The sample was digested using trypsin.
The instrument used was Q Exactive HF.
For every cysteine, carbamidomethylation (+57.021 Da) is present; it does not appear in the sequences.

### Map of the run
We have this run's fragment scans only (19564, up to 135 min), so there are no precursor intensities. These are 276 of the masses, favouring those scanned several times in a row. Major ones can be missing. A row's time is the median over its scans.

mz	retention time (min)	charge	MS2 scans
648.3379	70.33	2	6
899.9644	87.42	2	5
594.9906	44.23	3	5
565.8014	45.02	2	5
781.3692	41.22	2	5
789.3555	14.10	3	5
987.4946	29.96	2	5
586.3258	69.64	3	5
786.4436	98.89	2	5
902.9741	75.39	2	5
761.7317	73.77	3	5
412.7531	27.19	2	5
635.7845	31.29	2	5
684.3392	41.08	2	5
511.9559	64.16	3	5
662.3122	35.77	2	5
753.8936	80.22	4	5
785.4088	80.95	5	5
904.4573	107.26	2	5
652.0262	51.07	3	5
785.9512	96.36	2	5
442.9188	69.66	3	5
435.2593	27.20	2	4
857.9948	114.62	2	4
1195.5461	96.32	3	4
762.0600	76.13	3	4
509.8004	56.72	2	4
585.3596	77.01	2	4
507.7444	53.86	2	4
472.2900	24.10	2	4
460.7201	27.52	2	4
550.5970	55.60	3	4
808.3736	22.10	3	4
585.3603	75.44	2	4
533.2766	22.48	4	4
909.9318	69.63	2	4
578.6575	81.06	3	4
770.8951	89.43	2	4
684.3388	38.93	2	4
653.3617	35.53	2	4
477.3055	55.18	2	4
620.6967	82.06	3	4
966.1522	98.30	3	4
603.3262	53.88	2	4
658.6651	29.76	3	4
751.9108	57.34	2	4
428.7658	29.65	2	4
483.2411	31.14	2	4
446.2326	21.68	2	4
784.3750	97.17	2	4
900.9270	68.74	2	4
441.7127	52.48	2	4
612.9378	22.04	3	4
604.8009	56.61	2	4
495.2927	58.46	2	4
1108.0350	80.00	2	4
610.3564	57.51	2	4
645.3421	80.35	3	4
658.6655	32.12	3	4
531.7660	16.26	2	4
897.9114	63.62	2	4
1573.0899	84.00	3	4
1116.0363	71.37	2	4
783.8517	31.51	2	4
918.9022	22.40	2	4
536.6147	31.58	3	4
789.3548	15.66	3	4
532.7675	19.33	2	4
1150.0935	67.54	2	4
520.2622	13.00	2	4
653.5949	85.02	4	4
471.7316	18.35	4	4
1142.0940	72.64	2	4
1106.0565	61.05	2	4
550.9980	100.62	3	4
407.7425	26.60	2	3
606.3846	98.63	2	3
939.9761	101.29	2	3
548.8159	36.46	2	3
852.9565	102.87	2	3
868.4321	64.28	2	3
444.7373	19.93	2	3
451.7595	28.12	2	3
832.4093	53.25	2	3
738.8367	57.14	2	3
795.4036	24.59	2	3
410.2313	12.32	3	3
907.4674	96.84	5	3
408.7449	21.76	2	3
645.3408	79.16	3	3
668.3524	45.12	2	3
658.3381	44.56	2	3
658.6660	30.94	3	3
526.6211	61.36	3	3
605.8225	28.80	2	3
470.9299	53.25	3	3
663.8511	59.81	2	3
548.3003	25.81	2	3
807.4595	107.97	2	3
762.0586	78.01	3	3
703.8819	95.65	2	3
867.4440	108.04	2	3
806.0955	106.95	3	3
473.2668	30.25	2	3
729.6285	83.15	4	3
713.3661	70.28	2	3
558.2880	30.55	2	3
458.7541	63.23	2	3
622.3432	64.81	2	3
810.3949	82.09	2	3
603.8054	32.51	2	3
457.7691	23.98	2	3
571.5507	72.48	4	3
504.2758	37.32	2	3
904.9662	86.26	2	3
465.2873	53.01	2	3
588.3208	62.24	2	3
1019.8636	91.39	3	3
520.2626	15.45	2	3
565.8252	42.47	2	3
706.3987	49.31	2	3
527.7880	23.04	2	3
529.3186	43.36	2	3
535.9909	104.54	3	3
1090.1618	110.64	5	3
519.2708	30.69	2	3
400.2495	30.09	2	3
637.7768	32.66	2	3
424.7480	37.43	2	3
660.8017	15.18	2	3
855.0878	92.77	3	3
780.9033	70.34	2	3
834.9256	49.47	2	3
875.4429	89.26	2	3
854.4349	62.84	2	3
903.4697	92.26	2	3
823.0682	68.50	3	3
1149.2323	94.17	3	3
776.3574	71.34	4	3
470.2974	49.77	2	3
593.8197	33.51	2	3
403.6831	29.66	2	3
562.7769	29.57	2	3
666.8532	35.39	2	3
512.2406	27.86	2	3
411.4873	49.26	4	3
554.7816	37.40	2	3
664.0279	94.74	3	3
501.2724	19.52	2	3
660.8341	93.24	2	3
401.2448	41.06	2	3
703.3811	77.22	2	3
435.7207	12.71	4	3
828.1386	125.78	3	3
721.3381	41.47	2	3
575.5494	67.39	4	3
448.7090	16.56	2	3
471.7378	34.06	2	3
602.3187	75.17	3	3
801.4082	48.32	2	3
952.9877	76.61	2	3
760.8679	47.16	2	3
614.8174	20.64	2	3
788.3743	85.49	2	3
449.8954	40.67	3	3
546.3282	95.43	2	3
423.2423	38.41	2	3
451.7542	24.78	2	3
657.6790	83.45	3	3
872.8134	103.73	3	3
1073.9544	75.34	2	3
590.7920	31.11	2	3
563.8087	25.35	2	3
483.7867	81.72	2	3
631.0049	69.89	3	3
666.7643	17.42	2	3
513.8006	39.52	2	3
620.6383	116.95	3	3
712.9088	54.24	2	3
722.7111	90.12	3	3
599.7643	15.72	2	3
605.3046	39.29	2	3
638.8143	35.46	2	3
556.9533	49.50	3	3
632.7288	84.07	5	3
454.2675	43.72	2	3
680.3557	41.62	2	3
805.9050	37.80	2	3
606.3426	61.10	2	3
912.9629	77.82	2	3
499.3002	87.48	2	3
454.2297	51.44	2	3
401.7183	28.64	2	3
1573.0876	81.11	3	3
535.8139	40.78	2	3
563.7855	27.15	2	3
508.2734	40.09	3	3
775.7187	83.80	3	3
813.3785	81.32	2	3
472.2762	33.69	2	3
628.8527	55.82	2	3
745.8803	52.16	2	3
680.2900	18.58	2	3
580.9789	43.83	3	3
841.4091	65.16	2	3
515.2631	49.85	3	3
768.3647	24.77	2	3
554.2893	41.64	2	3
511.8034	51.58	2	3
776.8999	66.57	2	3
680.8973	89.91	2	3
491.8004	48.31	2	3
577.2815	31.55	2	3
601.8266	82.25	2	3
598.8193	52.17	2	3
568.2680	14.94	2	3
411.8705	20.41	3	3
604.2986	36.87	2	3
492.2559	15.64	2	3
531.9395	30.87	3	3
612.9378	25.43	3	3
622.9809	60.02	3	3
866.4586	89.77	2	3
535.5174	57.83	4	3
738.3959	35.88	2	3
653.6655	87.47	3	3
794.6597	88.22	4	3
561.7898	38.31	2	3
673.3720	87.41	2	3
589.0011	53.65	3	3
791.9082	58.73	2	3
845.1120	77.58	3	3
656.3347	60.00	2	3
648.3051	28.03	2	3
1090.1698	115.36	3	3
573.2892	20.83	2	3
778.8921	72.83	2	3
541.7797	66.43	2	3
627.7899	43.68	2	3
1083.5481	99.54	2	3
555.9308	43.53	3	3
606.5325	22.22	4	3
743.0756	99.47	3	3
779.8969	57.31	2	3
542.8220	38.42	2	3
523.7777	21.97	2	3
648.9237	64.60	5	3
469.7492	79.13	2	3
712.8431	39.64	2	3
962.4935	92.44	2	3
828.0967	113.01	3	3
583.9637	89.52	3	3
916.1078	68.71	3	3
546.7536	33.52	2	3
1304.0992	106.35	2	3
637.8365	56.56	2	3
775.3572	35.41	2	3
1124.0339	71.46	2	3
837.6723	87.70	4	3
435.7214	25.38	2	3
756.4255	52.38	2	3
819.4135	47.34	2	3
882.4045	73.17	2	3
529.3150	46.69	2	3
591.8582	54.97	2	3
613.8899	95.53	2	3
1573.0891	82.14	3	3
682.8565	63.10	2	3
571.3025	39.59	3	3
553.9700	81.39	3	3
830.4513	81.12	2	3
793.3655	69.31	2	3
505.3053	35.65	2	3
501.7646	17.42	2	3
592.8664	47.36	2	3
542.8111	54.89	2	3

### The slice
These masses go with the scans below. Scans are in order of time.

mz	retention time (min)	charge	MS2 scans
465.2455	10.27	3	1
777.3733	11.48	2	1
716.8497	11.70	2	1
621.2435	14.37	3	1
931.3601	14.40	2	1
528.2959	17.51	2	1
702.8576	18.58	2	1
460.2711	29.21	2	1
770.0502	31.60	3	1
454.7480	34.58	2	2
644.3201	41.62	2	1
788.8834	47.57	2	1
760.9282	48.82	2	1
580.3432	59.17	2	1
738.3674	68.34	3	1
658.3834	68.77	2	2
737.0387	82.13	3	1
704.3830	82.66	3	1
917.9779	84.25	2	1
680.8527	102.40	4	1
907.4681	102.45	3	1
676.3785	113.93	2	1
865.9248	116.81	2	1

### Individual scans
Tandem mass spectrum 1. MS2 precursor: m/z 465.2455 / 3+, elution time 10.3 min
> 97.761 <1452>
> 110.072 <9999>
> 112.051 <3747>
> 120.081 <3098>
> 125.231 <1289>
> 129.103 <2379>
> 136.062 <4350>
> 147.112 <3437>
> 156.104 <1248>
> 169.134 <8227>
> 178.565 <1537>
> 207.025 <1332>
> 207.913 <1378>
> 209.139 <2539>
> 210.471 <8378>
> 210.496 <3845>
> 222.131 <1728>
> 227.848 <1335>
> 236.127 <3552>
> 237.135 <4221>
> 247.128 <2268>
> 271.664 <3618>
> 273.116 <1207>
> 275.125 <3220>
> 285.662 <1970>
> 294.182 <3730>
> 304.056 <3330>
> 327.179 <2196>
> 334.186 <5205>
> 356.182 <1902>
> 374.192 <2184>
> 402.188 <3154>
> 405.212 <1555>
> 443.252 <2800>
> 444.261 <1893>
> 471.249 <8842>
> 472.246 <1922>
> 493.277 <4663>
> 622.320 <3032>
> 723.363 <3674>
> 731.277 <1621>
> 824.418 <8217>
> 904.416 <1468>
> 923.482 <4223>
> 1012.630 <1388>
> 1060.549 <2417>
Labelled peaks: imm(H) 110.072, b4 471.249, a2 169.134, y7 824.418, b3 334.186, y4 493.277, y8 923.482, int. VH 237.135, y2 294.182, y6 723.363, b4(2+) 236.127, y1 147.112, int. HH 275.125, imm(F) 120.081, y5 622.320, a4 443.252, int. VH-28 209.139, y9 1060.549, y1-18 129.103, int. HH-28 247.128, b6-18(2+) 327.179, int. VHH 374.192, b5(2+) 285.662, y3-17 405.212
Peptide call: PVHHVTTEAQFK (confident, 99%)

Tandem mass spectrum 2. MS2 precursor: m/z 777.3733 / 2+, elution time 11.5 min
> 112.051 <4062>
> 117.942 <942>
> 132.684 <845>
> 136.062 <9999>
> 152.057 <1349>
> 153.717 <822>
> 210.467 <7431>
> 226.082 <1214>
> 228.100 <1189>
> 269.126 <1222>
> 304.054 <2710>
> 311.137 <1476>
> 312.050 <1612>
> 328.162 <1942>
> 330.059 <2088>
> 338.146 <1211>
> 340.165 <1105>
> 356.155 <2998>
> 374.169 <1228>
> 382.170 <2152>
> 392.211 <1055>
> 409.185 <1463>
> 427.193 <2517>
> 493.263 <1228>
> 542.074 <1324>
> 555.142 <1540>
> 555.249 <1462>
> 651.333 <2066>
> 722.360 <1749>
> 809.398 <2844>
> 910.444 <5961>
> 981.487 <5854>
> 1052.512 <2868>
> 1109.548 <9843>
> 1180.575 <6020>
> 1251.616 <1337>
Labelled peaks: y13 1109.548, y14 1180.575, y10 910.444, y11 981.487, b5-18 356.155, y12 1052.512, y9 809.398, b6-18 427.193, y7 651.333, y8 722.360, b8-18 555.249, y15 1251.616, b5 374.169, y5 493.263, y4 392.211
Peptide call: AGSSAAGAATSASATASSK (confident, 99%)

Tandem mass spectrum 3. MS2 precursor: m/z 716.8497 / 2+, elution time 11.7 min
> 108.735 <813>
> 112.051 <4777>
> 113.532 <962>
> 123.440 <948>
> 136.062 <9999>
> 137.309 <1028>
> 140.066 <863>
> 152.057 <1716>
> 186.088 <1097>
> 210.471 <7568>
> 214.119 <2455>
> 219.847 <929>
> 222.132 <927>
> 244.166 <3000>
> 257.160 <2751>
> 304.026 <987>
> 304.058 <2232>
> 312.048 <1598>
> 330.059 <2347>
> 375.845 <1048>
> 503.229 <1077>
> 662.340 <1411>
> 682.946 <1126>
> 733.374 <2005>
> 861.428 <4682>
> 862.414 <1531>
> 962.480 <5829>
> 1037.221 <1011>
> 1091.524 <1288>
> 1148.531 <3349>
Labelled peaks: y10 962.480, y9 861.428, y2 244.166, b3 214.119, y7 733.374, y6 662.340, y11 1091.524, int. GGA 186.088
Peptide call: VGGAGETGAATSTEPK (confident, 99%)

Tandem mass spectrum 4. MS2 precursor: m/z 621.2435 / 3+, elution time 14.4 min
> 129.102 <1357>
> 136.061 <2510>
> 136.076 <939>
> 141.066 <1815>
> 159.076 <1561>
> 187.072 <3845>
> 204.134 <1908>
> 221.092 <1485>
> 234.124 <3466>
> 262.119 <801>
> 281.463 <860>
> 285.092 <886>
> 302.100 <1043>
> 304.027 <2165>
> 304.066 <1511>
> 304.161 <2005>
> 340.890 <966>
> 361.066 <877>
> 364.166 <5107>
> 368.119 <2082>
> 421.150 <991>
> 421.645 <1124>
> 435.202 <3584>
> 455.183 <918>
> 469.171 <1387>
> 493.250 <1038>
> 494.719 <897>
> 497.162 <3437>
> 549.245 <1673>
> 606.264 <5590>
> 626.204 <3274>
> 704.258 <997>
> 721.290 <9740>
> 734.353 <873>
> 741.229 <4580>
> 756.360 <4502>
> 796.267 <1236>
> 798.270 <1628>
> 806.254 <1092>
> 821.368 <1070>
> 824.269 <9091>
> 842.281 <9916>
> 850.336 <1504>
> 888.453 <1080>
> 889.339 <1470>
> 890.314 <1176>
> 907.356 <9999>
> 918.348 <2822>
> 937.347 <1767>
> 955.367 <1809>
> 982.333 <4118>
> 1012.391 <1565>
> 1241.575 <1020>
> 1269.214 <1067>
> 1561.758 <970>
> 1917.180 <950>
Labelled peaks: y9 907.356, b7 842.281, y7 721.290, b7-18 824.269, y6 606.264, y3 364.166, b6 741.229, int. GE 187.072, y4 435.202, b4 497.162, b5 626.204, b3 368.119, y2 204.134, b8 955.367, b8-18 937.347, y5 549.245, b9 1012.391, int. GE-28 159.076, y8 850.336, y9-18 889.339, y1-18 129.102, b7(2+) 421.645, int. GED 302.100, y7-17 704.258
Peptide call: DDHEEDTIGEDGNACGK (confident, 99%)

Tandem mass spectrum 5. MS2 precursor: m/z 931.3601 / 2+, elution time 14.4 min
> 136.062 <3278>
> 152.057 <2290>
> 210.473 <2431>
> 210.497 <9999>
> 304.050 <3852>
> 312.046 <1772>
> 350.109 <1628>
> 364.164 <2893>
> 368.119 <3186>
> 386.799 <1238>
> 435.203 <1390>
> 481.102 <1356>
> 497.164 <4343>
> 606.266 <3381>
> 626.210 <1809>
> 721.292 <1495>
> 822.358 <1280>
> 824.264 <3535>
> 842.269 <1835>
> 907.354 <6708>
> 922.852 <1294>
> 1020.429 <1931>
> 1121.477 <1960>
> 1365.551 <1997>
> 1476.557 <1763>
The same neutral mass as scan 4, at another charge and at about the same time. Shared peaks include that scan's b4, b5, b7, y3, y4, y6, y7 and y9.
Labelled peaks: y9 907.354, b4 497.164, b7-18 824.264, y6 606.266, b3 368.119, y3 364.164, y13 1365.551, y11 1121.477, y10 1020.429, b7 842.269, b5 626.210, b3-18 350.109, y7 721.292, y4 435.203, parent-17(2+) 922.852
Peptide call: DDHEEDTIGEDGNACGK (confident, 99%)

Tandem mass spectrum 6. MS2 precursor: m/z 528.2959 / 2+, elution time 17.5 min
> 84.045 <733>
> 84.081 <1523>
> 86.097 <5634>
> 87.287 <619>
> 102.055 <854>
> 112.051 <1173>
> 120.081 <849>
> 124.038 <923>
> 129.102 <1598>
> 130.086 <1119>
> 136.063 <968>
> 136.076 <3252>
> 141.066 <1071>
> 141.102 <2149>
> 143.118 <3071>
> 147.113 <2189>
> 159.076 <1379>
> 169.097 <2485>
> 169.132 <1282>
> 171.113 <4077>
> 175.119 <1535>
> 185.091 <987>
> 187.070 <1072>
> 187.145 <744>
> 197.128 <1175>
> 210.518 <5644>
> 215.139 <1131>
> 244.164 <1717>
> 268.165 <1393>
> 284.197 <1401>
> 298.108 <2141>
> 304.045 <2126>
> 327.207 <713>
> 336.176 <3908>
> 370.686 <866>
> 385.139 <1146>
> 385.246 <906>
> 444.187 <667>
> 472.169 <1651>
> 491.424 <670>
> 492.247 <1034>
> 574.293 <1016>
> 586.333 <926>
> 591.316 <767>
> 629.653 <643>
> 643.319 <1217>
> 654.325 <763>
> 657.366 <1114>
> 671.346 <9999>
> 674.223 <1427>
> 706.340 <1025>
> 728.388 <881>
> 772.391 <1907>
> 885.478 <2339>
Labelled peaks: y6 671.346, imm(L/I) 86.097, b2 171.113, y6(2+) 336.176, a2 143.118, y8 885.478, y7 772.391, y1 175.119, b3 284.197, y5 574.293, b4 385.246, imm(E) 102.055, y6-17 654.325, imm(E-18) 84.045
Peptide call: AVLTPAAQER (confident, 99%)

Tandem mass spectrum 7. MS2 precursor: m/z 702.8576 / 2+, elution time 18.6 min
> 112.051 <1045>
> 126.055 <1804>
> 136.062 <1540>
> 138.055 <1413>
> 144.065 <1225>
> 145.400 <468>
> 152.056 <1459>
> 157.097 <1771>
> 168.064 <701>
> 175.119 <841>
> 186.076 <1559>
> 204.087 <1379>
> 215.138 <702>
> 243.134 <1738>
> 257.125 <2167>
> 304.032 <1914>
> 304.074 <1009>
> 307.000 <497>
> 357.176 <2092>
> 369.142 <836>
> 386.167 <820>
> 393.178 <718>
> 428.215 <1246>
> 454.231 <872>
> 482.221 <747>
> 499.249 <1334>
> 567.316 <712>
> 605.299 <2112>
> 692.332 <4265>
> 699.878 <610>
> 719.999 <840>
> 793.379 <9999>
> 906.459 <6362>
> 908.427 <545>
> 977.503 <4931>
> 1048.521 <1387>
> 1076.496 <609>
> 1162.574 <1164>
Labelled peaks: y9 793.379, y10 906.459, y11 977.503, y8 692.332, int. NAA 257.125, y7 605.299, b3 357.176, b2 243.134, b5 499.249, b4 428.215, y13 1162.574, y1 175.119, int. ENAA 386.167, b5-17 482.221, a2 215.138
Peptide call: LENAALTSGSGASAR (confident, 99%)

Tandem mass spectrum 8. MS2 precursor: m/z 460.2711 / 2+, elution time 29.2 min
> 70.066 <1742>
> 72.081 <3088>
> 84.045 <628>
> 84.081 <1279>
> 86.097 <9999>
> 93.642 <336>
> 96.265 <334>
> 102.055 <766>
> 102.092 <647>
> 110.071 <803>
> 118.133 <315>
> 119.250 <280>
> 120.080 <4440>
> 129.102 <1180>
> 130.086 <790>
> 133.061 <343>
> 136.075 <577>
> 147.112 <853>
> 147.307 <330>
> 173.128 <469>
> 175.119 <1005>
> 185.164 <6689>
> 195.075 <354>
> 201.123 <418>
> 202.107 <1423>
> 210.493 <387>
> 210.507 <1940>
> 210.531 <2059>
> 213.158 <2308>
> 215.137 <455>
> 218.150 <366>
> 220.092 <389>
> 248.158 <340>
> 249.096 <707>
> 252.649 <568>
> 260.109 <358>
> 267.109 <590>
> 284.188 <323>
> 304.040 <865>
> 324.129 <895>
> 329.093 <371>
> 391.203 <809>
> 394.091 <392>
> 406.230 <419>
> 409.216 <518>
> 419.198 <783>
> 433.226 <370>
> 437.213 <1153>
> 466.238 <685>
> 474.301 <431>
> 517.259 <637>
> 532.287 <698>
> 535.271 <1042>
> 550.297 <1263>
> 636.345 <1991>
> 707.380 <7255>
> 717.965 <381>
Labelled peaks: imm(L/I) 86.097, y6 707.380, a2 185.164, imm(V) 72.081, b2 213.158, y5 636.345, y1 175.119, y3 466.238, imm(Q-17) 84.045, imm(Y) 136.075
Peptide call: VIAGLYQR (doubtful, 35%); none of these (leaning, 65%)
Likely co-fragmented peptide: EHGLIFM(+15.99)ETSAK, charge 3, m/z 460.23; its peaks: y1 147.112, y2 218.150, b2 267.109, b3 324.129, y4 406.230, b4 437.213, y5 535.271, b5 550.297

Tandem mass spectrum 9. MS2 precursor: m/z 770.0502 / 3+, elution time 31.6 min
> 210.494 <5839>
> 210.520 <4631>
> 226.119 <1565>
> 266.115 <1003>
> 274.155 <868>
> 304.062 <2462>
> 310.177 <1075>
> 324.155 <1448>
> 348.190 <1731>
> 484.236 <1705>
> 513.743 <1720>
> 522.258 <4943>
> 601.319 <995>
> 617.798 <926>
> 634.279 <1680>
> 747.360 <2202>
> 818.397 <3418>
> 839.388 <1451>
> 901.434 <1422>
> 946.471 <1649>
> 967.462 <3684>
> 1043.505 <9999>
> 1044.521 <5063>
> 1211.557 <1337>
Labelled peaks: y9 1043.505, y9(2+) 522.258, b8 967.462, y7 818.397, y6 747.360, y9-17(2+) 513.743, b8(2+) 484.236, y5 634.279, int. QP 226.119, y11-17 1211.557
Peptide call: ILAHM(+15.99)QEQIGQPQALENSER (fairly confident, 90%)

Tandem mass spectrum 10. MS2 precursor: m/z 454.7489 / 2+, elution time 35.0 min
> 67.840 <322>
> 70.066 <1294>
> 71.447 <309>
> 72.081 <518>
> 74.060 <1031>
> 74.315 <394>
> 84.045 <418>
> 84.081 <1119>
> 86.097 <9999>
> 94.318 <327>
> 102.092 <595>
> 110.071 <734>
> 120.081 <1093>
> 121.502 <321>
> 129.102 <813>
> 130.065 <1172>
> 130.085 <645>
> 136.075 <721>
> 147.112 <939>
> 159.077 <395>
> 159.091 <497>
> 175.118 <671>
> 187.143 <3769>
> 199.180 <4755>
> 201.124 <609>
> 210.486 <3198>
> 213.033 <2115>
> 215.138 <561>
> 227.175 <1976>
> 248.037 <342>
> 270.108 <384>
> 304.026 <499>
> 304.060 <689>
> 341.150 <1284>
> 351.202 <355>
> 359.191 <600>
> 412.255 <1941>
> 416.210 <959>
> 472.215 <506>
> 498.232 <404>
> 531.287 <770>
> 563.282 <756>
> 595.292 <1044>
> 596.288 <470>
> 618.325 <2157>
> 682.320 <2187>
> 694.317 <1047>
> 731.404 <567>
Labelled peaks: imm(L/I) 86.097, a2 199.180, y6 682.320, y6-64 618.325, b2 227.175, imm(P) 70.066, imm(K-17) 84.081, imm(F) 120.081, y5 595.292, y1 147.112, y1-18 129.102, y5-64 531.287, y1-17 130.085, int. LS 201.124, y7-64 731.404, y4 498.232, y3 351.202
Peptide call: LLSPM(+15.99)GFK (confident, 99%)

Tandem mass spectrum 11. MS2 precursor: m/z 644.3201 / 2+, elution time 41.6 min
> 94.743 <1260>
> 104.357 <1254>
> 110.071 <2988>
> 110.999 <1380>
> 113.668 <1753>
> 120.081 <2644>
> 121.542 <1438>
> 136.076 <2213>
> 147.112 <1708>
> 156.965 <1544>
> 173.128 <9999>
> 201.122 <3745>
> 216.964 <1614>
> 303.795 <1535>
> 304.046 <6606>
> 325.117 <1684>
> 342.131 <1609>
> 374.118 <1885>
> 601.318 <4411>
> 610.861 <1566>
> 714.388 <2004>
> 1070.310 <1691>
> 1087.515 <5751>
Labelled peaks: a2 173.128, y9 1087.515, y5 601.318, b2 201.122, int. DEE 374.118, y1 147.112, int. PED 342.131
Peptide call: TVDEELPEDLK (fairly confident, 90%)

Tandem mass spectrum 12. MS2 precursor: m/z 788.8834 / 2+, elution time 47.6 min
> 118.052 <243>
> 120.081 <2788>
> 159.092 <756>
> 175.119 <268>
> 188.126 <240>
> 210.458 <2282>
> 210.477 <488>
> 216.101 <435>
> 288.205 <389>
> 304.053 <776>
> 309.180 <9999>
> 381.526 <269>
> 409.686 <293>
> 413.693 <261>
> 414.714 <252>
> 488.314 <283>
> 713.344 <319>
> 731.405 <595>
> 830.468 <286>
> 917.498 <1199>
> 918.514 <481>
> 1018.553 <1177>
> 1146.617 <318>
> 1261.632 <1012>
Labelled peaks: y8 917.498, y9 1018.553, y12 1261.632, imm(W) 159.092, y6 731.405, y2 288.205, y11 1146.617, y7 830.468, y4 488.314, y1 175.119
Peptide call: WEDGATSVQDTVIR (confident, 99%)

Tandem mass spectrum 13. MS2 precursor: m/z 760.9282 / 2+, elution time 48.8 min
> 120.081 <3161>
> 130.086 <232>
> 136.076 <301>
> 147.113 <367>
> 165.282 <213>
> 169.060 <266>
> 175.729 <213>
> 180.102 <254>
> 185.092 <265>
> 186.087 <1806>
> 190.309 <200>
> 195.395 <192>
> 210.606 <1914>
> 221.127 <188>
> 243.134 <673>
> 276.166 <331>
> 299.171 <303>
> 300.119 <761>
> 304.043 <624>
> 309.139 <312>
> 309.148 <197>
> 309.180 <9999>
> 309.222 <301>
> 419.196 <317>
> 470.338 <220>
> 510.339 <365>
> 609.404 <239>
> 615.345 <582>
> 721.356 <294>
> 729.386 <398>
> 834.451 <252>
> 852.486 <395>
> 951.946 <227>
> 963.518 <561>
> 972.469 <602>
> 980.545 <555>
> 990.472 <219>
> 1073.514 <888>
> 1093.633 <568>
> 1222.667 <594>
Labelled peaks: b2 186.087, y10 1222.667, y9 1093.633, y8-17 963.518, y8 980.545, y7 852.486, y1 147.113, y4 510.339, b3 299.171, b2-17 169.060, y5 609.404, y1-17 130.086
Peptide call: GQIEIQNEVHLIK (confident, 99%)
Likely co-fragmented peptide: SPDFTNENPLETR, charge 2, m/z 760.36; its peaks: b2 185.092, y2 276.166, b3 300.119, y5 615.345, y6 729.386, y8 972.469, y9 1073.514

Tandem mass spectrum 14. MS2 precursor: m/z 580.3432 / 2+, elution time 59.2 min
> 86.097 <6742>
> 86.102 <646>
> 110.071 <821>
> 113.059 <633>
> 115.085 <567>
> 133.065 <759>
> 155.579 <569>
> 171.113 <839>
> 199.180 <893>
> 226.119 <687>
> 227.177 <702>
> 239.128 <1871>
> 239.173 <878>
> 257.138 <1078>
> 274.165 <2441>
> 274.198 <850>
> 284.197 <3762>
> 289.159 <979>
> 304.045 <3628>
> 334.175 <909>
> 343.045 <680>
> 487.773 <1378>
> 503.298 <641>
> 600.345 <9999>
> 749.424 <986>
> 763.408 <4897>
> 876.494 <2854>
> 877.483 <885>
Labelled peaks: y6 600.345, imm(L/I) 86.097, y7 763.408, b3 284.197, y8 876.494, int. LI-28 199.180, b2 171.113, int. LI 227.177, y5 503.298
Peptide call: GLILYPATVGR (confident, 99%)

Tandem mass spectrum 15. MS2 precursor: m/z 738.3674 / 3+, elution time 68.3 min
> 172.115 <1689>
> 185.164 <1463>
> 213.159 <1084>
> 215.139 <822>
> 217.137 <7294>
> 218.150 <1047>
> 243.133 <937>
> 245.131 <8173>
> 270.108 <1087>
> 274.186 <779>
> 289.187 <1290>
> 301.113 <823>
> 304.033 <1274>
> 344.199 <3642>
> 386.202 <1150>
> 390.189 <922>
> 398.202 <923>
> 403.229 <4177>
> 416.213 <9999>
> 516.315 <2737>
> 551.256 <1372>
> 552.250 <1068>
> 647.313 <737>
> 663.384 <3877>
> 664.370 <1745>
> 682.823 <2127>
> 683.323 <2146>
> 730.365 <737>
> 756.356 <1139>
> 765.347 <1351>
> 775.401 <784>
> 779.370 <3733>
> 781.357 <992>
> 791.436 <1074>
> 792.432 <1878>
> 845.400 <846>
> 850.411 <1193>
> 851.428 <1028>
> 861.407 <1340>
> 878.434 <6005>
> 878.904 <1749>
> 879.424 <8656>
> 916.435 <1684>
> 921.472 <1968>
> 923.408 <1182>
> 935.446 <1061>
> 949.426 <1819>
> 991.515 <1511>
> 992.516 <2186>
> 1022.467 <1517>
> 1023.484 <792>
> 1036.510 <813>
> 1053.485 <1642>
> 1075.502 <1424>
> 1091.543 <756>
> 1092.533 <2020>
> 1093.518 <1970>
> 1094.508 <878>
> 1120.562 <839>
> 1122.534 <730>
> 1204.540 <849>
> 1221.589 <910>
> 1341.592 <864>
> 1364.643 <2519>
Labelled peaks: y4 416.213, b2 245.131, a2 217.137, b3 344.199, y14 1364.643, y14(2+) isotope 683.323, y14(2+) 682.823, y18(2+) 878.904, y10 916.435, y11 1053.485, y17(2+) 850.411, y15(2+) 756.356, int. PGD 270.108, y19(2+) 935.446, y4-18 398.202, y9 845.400, y8 730.365
Peptide call: MLVLGSTFPDVHADASGVPGDK (confident, 99%)

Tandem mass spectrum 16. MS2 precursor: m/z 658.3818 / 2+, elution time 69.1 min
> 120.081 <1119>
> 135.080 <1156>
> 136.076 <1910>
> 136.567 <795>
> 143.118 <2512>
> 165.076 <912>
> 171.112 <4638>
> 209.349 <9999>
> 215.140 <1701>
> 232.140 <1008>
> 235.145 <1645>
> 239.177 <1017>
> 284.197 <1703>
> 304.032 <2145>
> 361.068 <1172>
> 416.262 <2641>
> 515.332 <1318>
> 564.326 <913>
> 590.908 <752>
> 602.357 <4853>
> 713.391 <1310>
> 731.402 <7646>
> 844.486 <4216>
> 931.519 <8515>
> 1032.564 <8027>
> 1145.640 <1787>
Labelled peaks: y9 931.519, y10 1032.564, y7 731.402, y6 602.357, b2 171.112, y8 844.486, y4 416.262, a2 143.118, y11 1145.640, b3 284.197, int. LT 215.140, y5 515.332, y7-18 713.391, y2 232.140, y11-18(2+) 564.326
Peptide call: VALTSIESVALGR (confident, 99%)

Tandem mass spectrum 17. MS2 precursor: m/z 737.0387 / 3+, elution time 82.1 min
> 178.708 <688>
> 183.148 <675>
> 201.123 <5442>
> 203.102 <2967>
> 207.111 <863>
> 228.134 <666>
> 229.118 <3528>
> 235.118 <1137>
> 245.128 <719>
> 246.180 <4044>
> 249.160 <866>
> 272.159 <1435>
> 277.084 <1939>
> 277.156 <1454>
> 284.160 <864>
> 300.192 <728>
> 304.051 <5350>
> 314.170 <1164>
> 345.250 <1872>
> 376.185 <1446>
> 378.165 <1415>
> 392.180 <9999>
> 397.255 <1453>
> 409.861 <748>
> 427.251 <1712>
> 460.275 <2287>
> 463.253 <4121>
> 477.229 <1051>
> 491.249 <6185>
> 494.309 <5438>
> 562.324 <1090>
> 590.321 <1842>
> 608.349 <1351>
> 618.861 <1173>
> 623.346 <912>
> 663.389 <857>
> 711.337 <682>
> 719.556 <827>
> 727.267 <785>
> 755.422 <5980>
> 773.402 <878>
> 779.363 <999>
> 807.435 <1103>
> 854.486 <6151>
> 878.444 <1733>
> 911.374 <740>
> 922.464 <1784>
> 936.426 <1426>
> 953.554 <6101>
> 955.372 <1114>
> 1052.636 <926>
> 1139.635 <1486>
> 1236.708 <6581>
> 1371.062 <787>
Labelled peaks: y11 1236.708, y7 854.486, y8 953.554, y6 755.422, a2 201.123, y4 494.309, b2 229.118, int. M(+15.99)E 277.084, y3 397.255, b3 376.185, y5 608.349, y11(2+) 618.861, int. PH 235.118, int. PSV 284.160
Peptide call: DLFAM(+15.99)ESYPSVVVFNPHLK (confident, 99%)

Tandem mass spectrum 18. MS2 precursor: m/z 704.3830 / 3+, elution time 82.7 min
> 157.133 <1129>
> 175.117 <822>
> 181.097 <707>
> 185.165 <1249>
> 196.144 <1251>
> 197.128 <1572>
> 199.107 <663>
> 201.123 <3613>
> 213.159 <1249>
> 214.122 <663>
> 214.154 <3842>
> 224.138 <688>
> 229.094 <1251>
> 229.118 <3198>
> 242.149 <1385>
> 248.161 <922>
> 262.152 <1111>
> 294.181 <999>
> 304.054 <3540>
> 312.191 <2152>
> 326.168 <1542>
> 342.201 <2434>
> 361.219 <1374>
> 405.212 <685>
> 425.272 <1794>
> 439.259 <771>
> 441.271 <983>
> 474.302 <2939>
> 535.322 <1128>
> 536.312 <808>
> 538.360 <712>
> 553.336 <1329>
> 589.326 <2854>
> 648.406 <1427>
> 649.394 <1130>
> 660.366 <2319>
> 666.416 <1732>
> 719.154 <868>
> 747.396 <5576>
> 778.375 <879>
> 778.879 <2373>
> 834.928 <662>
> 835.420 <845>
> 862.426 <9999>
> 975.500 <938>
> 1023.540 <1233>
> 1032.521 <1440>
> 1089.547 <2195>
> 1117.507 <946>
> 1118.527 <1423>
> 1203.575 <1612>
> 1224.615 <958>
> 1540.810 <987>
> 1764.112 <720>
Labelled peaks: y8 862.426, y7 747.396, a2 214.154, int. LD-28 201.123, int. LD 229.118, y4 474.302, y5 589.326, y6 660.366, y11 1089.547, int. IPT 312.191, int. IPTI 425.272, b6 666.416, y12 1203.575, y10 1032.521, b6-18 648.406, b2 242.149, y3 361.219, b5 553.336, int. NGG 229.094, int. IV-28 185.165, int. IV 213.159, b6-17 649.394, b5-18 535.322, y2 262.152, int. IPT-18 294.181, y15-18 1540.810, y9 975.500, y1 175.117, b5-17 536.312, int. PTIIL 538.360, int. PT-18 181.097, b2-18 224.138, int. PT 199.107
Peptide call: QIPTIILENGGLDSADIVSR (confident, 99%)

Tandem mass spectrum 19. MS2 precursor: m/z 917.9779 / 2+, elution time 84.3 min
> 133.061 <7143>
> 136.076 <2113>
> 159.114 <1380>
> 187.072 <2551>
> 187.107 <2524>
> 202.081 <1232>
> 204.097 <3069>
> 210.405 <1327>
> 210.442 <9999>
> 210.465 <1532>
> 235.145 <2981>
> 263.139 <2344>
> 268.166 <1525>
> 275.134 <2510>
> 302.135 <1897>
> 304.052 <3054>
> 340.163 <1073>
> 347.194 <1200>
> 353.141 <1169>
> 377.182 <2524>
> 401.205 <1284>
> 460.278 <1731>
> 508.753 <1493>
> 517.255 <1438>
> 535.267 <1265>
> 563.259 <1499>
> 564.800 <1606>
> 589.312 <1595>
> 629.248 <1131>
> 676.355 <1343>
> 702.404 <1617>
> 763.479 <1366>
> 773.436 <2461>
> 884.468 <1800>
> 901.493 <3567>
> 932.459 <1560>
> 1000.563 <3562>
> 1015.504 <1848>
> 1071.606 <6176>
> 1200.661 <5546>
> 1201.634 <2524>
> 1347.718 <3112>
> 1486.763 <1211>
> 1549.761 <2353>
Labelled peaks: y10 1071.606, y11 1200.661, y8 901.493, y9 1000.563, y12 1347.718, b2 187.107, y7 773.436, y14 1549.761, int. SVD 302.135, y8-17 884.468, y4 460.278, y6 702.404, y5 589.312, b3-18 268.166, a2 159.114, b4 401.205, y3 347.194
Peptide call: VSVDSFEAVQALELAEK (confident, 99%)

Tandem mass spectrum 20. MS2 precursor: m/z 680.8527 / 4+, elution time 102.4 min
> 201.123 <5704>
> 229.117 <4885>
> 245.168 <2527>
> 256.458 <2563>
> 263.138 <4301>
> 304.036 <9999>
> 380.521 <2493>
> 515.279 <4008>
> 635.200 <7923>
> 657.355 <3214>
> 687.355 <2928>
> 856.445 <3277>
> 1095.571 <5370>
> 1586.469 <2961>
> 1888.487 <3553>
Labelled peaks: a2 201.123, y13 1095.571, b2 229.117, y5 515.279, y10 856.445, y7 657.355
Peptide call: DILENPEAFAAVAAAAAPAAGAAAAAEAPK (tentative, 60%); none of these (tentative, 40%)

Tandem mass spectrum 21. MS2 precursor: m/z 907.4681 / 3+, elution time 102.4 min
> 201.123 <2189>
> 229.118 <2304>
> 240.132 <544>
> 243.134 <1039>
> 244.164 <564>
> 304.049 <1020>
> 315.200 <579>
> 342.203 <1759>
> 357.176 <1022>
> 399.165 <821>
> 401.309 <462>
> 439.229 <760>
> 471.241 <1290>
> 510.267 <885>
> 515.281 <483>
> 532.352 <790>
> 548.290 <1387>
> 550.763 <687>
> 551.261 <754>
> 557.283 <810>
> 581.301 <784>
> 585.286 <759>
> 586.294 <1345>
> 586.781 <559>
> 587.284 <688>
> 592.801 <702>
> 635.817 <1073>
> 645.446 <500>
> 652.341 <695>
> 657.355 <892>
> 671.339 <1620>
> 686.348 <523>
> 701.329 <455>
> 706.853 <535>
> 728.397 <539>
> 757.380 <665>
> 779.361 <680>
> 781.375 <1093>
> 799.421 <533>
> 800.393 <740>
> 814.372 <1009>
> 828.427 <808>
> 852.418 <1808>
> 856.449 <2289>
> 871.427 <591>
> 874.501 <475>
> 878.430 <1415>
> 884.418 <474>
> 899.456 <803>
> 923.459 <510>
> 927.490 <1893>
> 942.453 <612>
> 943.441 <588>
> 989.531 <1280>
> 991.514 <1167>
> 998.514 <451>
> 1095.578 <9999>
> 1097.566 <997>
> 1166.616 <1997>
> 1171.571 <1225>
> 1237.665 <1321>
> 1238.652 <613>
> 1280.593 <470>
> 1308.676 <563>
Labelled peaks: y13 1095.578, b2 229.118, y10 856.449, a2 201.123, y14 1166.616, y11 927.490, b3 342.203, y13(2+) 548.290, y15 1237.665, b4 471.241, b11 1171.571, int. LE 243.134, int. LEN 357.176, y7 657.355, int. PAAGAA 439.229, b5 585.286, int. PEAFAA 587.284, y3 315.200, y2 244.164, y16 1308.676, int. AAP 240.132, y8 728.397, y9 799.421, y5 515.281, y12 998.514
Peptide call: DILENPEAFAAVAAAAAPAAGAAAAAEAPK (confident, 99%)

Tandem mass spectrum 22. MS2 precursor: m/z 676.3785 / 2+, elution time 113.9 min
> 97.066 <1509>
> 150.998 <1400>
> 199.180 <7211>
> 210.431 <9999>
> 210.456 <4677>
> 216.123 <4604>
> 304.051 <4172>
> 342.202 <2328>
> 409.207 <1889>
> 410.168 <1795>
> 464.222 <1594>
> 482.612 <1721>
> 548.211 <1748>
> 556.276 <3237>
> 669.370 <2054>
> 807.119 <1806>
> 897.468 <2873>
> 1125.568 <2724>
Labelled peaks: a2 199.180, y4 556.276, y7 897.468, y9 1125.568, b3 342.202, y3 409.207, int. FFD 410.168
Peptide call: LLDLDLLFFDK (confident, 99%)

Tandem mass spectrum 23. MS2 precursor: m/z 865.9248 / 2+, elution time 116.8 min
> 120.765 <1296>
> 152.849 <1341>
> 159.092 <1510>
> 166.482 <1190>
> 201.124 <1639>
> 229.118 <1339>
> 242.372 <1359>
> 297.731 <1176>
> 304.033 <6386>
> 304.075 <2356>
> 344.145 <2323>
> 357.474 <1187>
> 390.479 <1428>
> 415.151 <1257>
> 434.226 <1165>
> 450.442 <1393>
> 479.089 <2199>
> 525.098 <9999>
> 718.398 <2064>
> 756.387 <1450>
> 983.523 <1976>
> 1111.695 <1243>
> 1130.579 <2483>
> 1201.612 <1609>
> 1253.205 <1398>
Labelled peaks: y9 1130.579, b3 344.145, y8 983.523, a2 201.124, y10 1201.612, imm(W) 159.092, y6 756.387, b2 229.118
Peptide call: VEDWAFNLYDAIFK (fairly confident, 90%)

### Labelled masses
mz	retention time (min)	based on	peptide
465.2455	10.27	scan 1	PVHHVTTEAQFK
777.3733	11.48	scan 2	AGSSAAGAATSASATASSK
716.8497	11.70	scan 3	VGGAGETGAATSTEPK
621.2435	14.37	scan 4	DDHEEDTIGEDGNACGK
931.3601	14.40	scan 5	DDHEEDTIGEDGNACGK
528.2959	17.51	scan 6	AVLTPAAQER
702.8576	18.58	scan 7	LENAALTSGSGASAR
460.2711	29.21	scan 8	VIAGLYQR (only a guess)
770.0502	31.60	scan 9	ILAHM(+15.99)QEQIGQPQALENSER
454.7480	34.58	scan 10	LLSPM(+15.99)GFK
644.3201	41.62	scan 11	TVDEELPEDLK
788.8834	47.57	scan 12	WEDGATSVQDTVIR
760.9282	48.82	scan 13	GQIEIQNEVHLIK
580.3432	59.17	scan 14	GLILYPATVGR
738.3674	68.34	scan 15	MLVLGSTFPDVHADASGVPGDK
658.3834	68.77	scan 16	VALTSIESVALGR
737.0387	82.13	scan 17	DLFAM(+15.99)ESYPSVVVFNPHLK
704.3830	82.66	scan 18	QIPTIILENGGLDSADIVSR
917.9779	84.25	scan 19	VSVDSFEAVQALELAEK
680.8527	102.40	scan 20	DILENPEAFAAVAAAAAPAAGAAAAAEAPK (uncertain)
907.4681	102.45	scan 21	DILENPEAFAAVAAAAAPAAGAAAAAEAPK
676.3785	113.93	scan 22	LLDLDLLFFDK
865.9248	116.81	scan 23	VEDWAFNLYDAIFK